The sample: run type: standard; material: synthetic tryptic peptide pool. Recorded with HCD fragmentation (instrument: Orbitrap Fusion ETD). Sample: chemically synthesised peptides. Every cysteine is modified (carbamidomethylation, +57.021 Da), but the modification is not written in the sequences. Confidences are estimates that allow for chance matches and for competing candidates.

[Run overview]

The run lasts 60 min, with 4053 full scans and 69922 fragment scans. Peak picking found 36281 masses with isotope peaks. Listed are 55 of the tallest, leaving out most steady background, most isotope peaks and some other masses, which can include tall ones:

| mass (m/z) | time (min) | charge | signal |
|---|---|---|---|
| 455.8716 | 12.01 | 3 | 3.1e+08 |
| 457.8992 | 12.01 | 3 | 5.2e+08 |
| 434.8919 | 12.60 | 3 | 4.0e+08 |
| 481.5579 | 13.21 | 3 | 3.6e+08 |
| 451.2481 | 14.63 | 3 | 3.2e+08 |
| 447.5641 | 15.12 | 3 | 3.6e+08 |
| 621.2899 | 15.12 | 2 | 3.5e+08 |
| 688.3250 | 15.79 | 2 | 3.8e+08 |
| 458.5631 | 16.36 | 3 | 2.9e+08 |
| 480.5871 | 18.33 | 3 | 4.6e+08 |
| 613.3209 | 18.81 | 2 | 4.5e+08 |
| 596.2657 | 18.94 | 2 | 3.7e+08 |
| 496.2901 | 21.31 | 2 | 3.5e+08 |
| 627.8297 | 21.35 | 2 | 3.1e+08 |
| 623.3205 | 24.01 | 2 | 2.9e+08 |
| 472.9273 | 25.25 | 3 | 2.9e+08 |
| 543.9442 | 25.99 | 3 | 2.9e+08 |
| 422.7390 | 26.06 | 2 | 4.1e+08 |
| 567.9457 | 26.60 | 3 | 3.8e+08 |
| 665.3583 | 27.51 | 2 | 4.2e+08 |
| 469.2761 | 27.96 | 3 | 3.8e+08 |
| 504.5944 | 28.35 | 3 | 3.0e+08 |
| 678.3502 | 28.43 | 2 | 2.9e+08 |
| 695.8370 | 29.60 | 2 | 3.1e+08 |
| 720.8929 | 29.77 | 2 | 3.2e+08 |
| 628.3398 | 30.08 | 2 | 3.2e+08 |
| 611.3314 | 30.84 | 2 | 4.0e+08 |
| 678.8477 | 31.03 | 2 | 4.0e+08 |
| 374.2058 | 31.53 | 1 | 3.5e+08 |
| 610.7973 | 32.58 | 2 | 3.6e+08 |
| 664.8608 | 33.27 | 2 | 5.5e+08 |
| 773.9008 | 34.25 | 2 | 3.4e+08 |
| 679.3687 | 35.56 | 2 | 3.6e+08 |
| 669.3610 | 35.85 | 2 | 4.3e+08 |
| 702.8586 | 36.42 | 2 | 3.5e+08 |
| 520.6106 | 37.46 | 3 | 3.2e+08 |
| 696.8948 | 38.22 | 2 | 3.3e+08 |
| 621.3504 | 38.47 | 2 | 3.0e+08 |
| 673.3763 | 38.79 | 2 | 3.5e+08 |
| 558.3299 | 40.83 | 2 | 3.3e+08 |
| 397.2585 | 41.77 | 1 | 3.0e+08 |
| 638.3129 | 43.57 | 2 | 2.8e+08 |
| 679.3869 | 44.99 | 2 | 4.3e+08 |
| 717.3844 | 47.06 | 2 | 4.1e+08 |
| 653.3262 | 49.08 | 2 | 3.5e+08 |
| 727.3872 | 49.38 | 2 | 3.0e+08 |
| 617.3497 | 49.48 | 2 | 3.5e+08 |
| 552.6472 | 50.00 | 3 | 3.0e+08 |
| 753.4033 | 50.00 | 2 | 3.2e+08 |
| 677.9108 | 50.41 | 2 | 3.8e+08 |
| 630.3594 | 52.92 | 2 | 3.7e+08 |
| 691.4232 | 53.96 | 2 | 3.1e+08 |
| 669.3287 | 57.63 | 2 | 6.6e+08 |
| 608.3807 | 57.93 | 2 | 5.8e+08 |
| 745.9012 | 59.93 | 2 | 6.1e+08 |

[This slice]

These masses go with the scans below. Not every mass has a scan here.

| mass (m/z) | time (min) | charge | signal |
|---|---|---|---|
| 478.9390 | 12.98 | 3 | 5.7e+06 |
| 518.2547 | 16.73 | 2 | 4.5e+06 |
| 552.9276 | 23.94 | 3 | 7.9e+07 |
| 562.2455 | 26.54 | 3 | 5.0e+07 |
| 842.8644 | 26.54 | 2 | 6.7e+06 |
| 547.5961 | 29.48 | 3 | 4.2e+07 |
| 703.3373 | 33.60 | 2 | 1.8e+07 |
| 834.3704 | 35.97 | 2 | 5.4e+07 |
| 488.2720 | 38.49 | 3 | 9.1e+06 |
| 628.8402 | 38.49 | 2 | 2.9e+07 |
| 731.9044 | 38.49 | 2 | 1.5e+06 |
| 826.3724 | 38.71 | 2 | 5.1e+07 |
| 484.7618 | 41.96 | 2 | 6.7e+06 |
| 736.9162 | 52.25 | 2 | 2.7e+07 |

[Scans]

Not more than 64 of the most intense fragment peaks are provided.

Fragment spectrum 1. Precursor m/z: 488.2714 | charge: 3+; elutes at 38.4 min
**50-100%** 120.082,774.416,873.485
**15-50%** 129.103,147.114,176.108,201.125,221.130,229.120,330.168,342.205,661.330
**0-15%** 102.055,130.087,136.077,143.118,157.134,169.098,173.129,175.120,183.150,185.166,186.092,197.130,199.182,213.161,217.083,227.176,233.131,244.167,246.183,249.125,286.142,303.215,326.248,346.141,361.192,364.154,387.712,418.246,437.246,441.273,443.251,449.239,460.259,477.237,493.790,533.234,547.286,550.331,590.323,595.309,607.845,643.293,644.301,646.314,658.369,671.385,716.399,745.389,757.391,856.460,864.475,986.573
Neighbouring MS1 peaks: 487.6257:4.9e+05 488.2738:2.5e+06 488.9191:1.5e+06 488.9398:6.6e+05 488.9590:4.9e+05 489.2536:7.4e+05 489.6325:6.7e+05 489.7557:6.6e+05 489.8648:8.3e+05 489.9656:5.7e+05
What each peak is:
147.114 → y1
303.215 → y2
418.246 → y3
547.286 → y4
661.330 → y5
774.416 → y6
387.712 → y6(2+)
873.485 → y7
437.246 → y7(2+)
986.573 → y8
493.790 → y8(2+)
550.331 → y9(2+)
607.845 → y10(2+)
658.369 → y11(2+)
249.125 → b2
364.154 → b3
477.237 → b4
590.323 → b5
129.103 → y1-H2O
130.087 → y1-NH3
644.301 → y5-NH3
757.391 → y6-NH3
856.460 → y7-NH3
346.141 → b3-H2O
671.385 → b6-H2O
221.130 → a2
449.239 → a4
185.166 → internal IV-CO
199.182 → internal LI-CO
201.125 → internal DL-CO
213.161 → internal IV
217.083 → internal TD
227.176 → internal LI
229.120 → internal DL
326.248 → internal LIV
330.168 → internal TDL
342.205 → internal DLI
441.273 → internal DLIV
443.251 → internal TDLI
102.055 → imm E
120.082 → imm F
ID: FTDLIVINEDRK
ID confidence: secure, 99%
Competing matches: none

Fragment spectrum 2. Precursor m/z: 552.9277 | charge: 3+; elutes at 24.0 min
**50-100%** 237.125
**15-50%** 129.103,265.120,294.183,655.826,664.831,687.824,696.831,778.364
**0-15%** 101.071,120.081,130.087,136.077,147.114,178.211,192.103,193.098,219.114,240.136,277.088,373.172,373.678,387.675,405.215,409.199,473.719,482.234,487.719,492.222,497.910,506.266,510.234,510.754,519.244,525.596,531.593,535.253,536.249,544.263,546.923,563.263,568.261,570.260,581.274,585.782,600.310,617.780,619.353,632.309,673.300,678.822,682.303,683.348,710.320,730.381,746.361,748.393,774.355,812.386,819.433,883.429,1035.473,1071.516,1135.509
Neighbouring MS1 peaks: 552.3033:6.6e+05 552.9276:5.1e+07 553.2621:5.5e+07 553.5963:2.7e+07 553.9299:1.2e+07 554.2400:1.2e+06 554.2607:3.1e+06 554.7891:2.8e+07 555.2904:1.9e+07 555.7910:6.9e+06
What each peak is:
147.114 → y1
294.183 → y2
570.260 → y4
683.348 → y5
812.386 → y6
883.429 → y7
510.754 → y8(2+)
1135.509 → y9
568.261 → y9(2+)
632.309 → y10(2+)
696.831 → y11(2+)
778.364 → y12(2+)
519.244 → y12(3+)
265.120 → b2
774.355 → b6
387.675 → b6(2+)
487.719 → b8(2+)
544.263 → b9(2+)
617.780 → b10(2+)
682.303 → b11(2+)
129.103 → y1-H2O
130.087 → y1-NH3
405.215 → y3-H2O
506.266 → y4-CH4SO
619.353 → y5-CH4SO
748.393 → y6-CH4SO
819.433 → y7-CH4SO
1071.516 → y9-CH4SO
600.310 → y10-CH4SO(2+)
664.831 → y11-CH4SO(2+)
687.824 → y11-H2O(2+)
535.253 → b9-H2O(2+)
673.300 → b11-H2O(2+)
237.125 → a2
746.361 → a6
531.593 → precursor-CH4SO(3+)
546.923 → precursor-H2O(3+)
277.088 → internal M[Oxidation]E
373.172 → internal EKD
510.234 → internal EKDH
120.081 → imm F
136.077 → imm Y
ID: TYEKDHAELM[Oxidation]EFK
ID confidence: secure, 99%
Competing matches: none

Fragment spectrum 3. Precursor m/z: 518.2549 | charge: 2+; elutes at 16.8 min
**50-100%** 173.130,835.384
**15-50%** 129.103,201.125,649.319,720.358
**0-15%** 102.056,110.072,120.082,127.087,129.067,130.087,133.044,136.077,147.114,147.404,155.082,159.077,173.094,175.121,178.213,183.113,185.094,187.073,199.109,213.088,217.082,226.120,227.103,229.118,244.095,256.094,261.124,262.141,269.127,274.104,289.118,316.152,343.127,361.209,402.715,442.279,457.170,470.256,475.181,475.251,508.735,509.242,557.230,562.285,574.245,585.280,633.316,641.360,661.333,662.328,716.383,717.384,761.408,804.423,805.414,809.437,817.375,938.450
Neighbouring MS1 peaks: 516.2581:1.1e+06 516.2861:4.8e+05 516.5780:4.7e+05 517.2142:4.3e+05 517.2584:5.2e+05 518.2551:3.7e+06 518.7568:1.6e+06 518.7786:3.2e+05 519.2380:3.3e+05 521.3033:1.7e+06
What each peak is:
147.114 → y1
262.141 → y2
361.209 → y3
475.251 → y4
562.285 → y5
649.319 → y6
720.358 → y7
835.384 → y8
201.125 → b2
316.152 → b3
129.103 → y1-H2O
130.087 → y1-NH3
817.375 → y8-H2O
183.113 → b2-H2O
173.130 → a2
159.077 → internal AS
187.073 → internal DA
229.118 → internal LD
256.094 → internal DAS-H2O
274.104 → internal DAS
289.118 → internal SSN
ID: SLDASSNVDK
ID confidence: secure, 99%
Competing matches: none

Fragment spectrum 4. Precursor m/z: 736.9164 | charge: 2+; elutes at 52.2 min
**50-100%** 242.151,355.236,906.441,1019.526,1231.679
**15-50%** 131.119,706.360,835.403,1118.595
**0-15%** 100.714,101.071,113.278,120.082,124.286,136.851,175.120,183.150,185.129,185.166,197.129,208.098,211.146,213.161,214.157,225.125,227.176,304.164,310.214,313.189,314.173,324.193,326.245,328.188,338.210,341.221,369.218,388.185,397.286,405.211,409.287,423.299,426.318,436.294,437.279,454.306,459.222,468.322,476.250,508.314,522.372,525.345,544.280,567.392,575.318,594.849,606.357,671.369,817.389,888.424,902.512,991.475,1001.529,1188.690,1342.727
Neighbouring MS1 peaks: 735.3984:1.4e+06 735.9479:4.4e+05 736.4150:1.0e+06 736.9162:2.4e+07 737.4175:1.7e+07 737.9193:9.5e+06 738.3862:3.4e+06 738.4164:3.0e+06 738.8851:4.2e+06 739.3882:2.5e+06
What each peak is:
175.120 → y1
304.164 → y2
405.211 → y3
476.250 → y4
575.318 → y5
706.360 → y6
835.403 → y7
906.441 → y8
1019.526 → y9
1118.595 → y10
1231.679 → y11
242.151 → b2
355.236 → b3
454.306 → b4
567.392 → b5
388.185 → y3-NH3
459.222 → y4-NH3
817.389 → y7-H2O
888.424 → y8-H2O
671.369 → y12-H2O(2+)
225.125 → b2-NH3
338.210 → b3-NH3
436.294 → b4-H2O
437.279 → b4-NH3
214.157 → a2
185.129 → internal LA
185.166 → internal LV-CO
213.161 → internal LV
314.173 → internal LAE
326.245 → internal LVL
341.221 → internal QLV
397.286 → internal LVLA
101.071 → imm Q
ID: LQLVLAEMVATER
ID confidence: secure, 99%
Competing matches: none

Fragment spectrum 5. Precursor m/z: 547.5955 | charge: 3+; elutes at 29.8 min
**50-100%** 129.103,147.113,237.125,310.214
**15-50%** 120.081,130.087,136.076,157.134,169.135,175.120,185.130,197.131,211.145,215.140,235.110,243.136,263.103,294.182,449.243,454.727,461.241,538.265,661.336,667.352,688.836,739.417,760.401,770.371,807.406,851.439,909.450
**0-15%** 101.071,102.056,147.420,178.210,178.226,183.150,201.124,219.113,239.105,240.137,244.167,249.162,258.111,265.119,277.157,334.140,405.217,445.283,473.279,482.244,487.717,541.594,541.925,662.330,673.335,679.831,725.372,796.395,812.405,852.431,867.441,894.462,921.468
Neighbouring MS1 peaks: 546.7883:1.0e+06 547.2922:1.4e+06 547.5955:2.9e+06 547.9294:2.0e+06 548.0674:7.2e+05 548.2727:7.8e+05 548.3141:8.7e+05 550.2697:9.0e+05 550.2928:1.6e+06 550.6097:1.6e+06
Relative to scan 2, this peptide measures about 16.00 Da lighter. Recurring here: that scan's b2, b8(2+), y1 and y2. Moved by the same mass, divided by the ion's charge: that scan's y5 to 667.352, y6 to 796.395, y7 to 867.441, y11(2+) to 688.836, y12(2+) to 770.371.
What each peak is:
147.113 → y1
294.182 → y2
667.352 → y5
796.395 → y6
867.441 → y7
688.836 → y11(2+)
770.371 → y12(2+)
265.119 → b2
487.717 → b8(2+)
129.103 → y1-H2O
130.087 → y1-NH3
277.157 → y2-NH3
405.217 → y3-H2O
679.831 → y11-H2O(2+)
237.125 → a2
541.594 → precursor-H2O(3+)
541.925 → precursor-NH3(3+)
102.056 → imm E
120.081 → imm F
136.076 → imm Y
ID: TYEKDHAELMEFK
ID confidence: secure, 99%
Competing matches: none

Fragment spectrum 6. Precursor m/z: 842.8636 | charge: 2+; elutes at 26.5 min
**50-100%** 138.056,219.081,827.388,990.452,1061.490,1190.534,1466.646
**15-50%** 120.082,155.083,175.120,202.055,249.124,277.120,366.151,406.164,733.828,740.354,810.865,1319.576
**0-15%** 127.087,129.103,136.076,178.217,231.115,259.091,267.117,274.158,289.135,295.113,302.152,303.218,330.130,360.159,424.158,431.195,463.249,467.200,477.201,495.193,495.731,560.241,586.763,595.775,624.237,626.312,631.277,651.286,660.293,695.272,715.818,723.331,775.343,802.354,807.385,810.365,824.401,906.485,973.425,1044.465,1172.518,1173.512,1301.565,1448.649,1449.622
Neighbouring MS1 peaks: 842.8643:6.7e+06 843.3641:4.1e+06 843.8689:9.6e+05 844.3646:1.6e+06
What each peak is:
175.120 → y1
303.218 → y2
463.249 → y3
626.312 → y4
740.354 → y5
827.388 → y6
990.452 → y7
495.731 → y7(2+)
1061.490 → y8
1190.534 → y9
595.775 → y9(2+)
1319.576 → y10
660.293 → y10(2+)
1466.646 → y11
733.828 → y11(2+)
219.081 → b2
366.151 → b3
495.193 → b4
624.237 → b5
695.272 → b6
723.331 → y5-NH3
810.365 → y6-NH3
973.425 → y7-NH3
1044.465 → y8-NH3
1172.518 → y9-H2O
1173.512 → y9-NH3
586.763 → y9-H2O(2+)
1301.565 → y10-H2O
651.286 → y10-H2O(2+)
1449.622 → y11-NH3
155.083 → b2-CH4SO
302.152 → b3-CH4SO
431.195 → b4-CH4SO
560.241 → b5-CH4SO
631.277 → b6-CH4SO
467.200 → a4
810.865 → precursor-CH4SO(2+)
249.124 → internal FE-CO
259.091 → internal EE
267.117 → internal M[Oxidation]F-CO
277.120 → internal FE
289.135 → internal CK
295.113 → internal M[Oxidation]F
330.130 → internal EEA
406.164 → internal FEE
424.158 → internal M[Oxidation]FE
477.201 → internal FEEA
120.082 → imm F
136.076 → imm Y
ID: AM[Oxidation]FEEAYSNYCKR
ID confidence: secure, 99%
Competing matches: none

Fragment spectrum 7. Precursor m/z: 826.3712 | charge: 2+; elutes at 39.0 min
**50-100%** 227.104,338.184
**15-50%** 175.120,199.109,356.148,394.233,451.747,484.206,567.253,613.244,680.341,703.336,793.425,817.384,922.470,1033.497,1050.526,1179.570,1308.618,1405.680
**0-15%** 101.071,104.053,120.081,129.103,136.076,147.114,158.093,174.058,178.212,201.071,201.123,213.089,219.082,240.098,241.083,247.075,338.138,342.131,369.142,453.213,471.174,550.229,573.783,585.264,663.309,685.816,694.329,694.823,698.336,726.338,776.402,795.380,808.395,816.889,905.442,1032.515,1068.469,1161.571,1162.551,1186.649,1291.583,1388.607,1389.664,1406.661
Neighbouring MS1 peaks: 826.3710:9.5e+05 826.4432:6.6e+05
What each peak is:
175.120 → y1
338.184 → y2
453.213 → y3
567.253 → y4
680.341 → y5
793.425 → y6
922.470 → y7
1050.526 → y8
1179.570 → y9
1308.618 → y10
1405.680 → y11
703.336 → y11(2+)
247.075 → b2
158.093 → y1-NH3
550.229 → y4-NH3
663.309 → y5-NH3
776.402 → y6-NH3
905.442 → y7-NH3
1032.515 → y8-H2O
1033.497 → y8-NH3
1161.571 → y9-H2O
1162.551 → y9-NH3
1291.583 → y10-NH3
694.329 → y11-H2O(2+)
694.823 → y11-NH3(2+)
1068.469 → b9-NH3
219.082 → a2
199.109 → internal PE-CO
213.089 → internal DP
227.104 → internal PE
338.138 → internal PEE-H2O
342.131 → internal DPE
356.148 → internal PEE
471.174 → internal DPEE
484.206 → internal PEEQ
613.244 → internal PEEQE
726.338 → internal PEEQEL
101.071 → imm Q
104.053 → imm M
136.076 → imm Y
1406.661 → y11 M+1
ID: MDPEEQELLNDYR
ID confidence: secure, 99%
Competing matches: none

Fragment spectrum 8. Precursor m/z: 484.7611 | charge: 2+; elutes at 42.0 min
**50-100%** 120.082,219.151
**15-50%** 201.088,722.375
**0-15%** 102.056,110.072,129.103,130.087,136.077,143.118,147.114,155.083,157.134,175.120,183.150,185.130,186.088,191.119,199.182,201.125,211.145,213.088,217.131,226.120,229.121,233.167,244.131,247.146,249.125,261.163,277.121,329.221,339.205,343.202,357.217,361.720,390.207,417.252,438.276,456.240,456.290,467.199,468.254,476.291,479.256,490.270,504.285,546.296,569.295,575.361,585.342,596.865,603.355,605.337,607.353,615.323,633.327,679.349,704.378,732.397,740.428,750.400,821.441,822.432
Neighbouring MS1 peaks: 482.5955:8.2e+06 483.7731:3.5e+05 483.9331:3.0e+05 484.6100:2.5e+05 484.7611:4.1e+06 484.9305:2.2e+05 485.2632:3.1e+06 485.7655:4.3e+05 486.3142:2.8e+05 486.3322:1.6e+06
What each peak is:
479.256 → y4
607.353 → y5
722.375 → y6
821.441 → y7
247.146 → b2
490.270 → b4
603.355 → b5
201.088 → y2-H2O
704.378 → y6-H2O
585.342 → b5-H2O
732.397 → b6-H2O
219.151 → a2
575.361 → a5
233.167 → internal LF-CO
244.131 → internal DK
249.125 → internal FE-CO
261.163 → internal LF
277.121 → internal FE
343.202 → internal VDK
357.217 → internal DKL
390.207 → internal LFE
456.290 → internal VDKL
504.285 → internal DKLF
102.056 → imm E
120.082 → imm F
822.432 → y7 M+1
ID: FVDKLFEA
ID confidence: secure, 99%
Competing matches: none

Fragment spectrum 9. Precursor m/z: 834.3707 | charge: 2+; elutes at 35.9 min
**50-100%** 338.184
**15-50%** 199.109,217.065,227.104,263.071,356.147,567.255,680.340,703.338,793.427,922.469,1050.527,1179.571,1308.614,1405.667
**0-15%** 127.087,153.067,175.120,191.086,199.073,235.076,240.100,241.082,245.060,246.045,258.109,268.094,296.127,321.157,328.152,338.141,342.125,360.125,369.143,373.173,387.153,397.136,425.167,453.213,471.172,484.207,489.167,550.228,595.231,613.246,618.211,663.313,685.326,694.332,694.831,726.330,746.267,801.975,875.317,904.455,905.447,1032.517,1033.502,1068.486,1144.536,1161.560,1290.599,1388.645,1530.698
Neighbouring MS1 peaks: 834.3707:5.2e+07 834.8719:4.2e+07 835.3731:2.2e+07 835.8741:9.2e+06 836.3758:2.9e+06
Compared with scan 7, the neutral mass is about 16.00 Da heavier. The peaks in common include scan 7's y5, y6, y7, y8, y9, y10, y11 and y11(2+). Shifted by that mass: scan 7's b2 to 263.071.
What each peak is:
175.120 → y1
338.184 → y2
453.213 → y3
567.255 → y4
680.340 → y5
793.427 → y6
922.469 → y7
1050.527 → y8
1179.571 → y9
1308.614 → y10
1405.667 → y11
703.338 → y11(2+)
263.071 → b2
360.125 → b3
489.167 → b4
618.211 → b5
746.267 → b6
875.317 → b7
321.157 → y2-NH3
550.228 → y4-NH3
663.313 → y5-NH3
904.455 → y7-H2O
905.447 → y7-NH3
1032.517 → y8-H2O
1033.502 → y8-NH3
1161.560 → y9-H2O
1290.599 → y10-H2O
1388.645 → y11-NH3
694.332 → y11-H2O(2+)
694.831 → y11-NH3(2+)
199.073 → b2-CH4SO
245.060 → b2-H2O
296.127 → b3-CH4SO
425.167 → b4-CH4SO
235.076 → a2
199.109 → internal PE-CO
227.104 → internal PE
240.100 → internal EQ-H2O
258.109 → internal EQ
338.141 → internal PEE-H2O
356.147 → internal PEE
369.143 → internal EEQ-H2O
387.153 → internal EEQ
471.172 → internal DPEE
484.207 → internal PEEQ
613.246 → internal PEEQE
726.330 → internal PEEQEL
ID: M[Oxidation]DPEEQELLNDYR
ID confidence: secure, 99%
Competing matches: none

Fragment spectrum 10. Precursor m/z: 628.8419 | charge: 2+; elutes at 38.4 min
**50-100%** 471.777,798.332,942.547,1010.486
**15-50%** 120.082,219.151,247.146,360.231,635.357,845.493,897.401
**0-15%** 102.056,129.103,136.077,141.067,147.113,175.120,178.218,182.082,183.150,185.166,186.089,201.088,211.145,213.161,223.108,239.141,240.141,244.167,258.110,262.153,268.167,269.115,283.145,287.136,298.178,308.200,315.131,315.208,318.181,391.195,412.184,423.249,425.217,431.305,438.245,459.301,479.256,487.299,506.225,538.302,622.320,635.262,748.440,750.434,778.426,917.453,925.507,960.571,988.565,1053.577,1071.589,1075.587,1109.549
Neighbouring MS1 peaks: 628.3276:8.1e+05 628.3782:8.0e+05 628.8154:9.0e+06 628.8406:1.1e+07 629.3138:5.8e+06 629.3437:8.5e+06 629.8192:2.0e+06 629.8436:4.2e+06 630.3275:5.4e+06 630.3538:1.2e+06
What each peak is:
182.082 → y1
269.115 → y2
479.256 → y4
845.493 → y7
423.249 → y7(2+)
942.547 → y8
471.777 → y8(2+)
1071.589 → y9
186.089 → b3
315.131 → b4
412.184 → b5
778.426 → b8
438.245 → b9(2+)
988.565 → b10
1075.587 → b11
538.302 → b11(2+)
1053.577 → y9-H2O
287.136 → a4
750.434 → a8
960.571 → a10
258.110 → internal GAE
298.178 → internal PLS
308.200 → internal PLP
102.056 → imm E
136.077 → imm Y
ID: GGAEPRPLPLSY
ID confidence: probable, 90%
Competing matches: GGAEPPRLPLSY - outside chance, 10%

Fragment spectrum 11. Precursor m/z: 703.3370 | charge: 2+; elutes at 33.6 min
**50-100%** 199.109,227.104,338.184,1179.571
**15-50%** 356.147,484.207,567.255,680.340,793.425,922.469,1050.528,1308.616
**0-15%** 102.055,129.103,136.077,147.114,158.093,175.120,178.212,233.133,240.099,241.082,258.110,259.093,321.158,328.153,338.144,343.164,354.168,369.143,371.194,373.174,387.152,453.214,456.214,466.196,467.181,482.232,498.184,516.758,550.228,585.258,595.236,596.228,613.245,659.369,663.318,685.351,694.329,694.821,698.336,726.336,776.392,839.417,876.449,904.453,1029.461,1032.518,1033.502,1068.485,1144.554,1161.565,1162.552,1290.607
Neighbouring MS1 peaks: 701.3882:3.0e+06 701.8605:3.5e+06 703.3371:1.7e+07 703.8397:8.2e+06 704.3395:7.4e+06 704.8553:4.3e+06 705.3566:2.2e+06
Against scan 7, the neutral mass is about 246.07 Da lighter. Shared peaks include scan 7's y3, y4, y5, y6, y7, y8, y9 and y10.
What each peak is:
175.120 → y1
338.184 → y2
453.214 → y3
567.255 → y4
680.340 → y5
793.425 → y6
922.469 → y7
1050.528 → y8
1179.571 → y9
1308.616 → y10
227.104 → b2
356.147 → b3
484.207 → b4
613.245 → b5
726.336 → b6
839.417 → b7
1068.485 → b9
158.093 → y1-NH3
321.158 → y2-NH3
550.228 → y4-NH3
663.318 → y5-NH3
776.392 → y6-NH3
904.453 → y7-H2O
1032.518 → y8-H2O
1033.502 → y8-NH3
516.758 → y8-H2O(2+)
1161.565 → y9-H2O
1162.552 → y9-NH3
1290.607 → y10-H2O
466.196 → b4-H2O
467.181 → b4-NH3
595.236 → b5-H2O
596.228 → b5-NH3
199.109 → a2
328.153 → a3
456.214 → a4
585.258 → a5
698.336 → a6
694.329 → precursor-H2O(2+)
694.821 → precursor-NH3(2+)
240.099 → internal EQ-H2O
241.082 → internal EE-H2O
258.110 → internal EQ
259.093 → internal EE
343.164 → internal LND
369.143 → internal EEQ-H2O
371.194 → internal QEL
387.152 → internal EEQ
102.055 → imm E
136.077 → imm Y
ID: PEEQELLNDYR
ID confidence: secure, 99%
Competing matches: none

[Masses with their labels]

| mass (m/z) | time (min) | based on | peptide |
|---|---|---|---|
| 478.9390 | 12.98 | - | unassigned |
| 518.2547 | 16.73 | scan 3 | SLDASSNVDK |
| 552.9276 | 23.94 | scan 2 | TYEKDHAELM[Oxidation]EFK |
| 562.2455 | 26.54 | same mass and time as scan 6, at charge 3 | AM[Oxidation]FEEAYSNYCKR |
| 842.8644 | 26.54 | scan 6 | AM[Oxidation]FEEAYSNYCKR |
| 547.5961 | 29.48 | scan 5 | TYEKDHAELMEFK |
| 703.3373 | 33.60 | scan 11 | PEEQELLNDYR |
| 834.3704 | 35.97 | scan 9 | M[Oxidation]DPEEQELLNDYR |
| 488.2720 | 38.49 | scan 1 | FTDLIVINEDRK |
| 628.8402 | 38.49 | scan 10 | GGAEPRPLPLSY |
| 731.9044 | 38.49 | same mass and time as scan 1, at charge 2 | FTDLIVINEDRK |
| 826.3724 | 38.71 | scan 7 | MDPEEQELLNDYR |
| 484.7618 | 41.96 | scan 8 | FVDKLFEA |
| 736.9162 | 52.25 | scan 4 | LQLVLAEMVATER |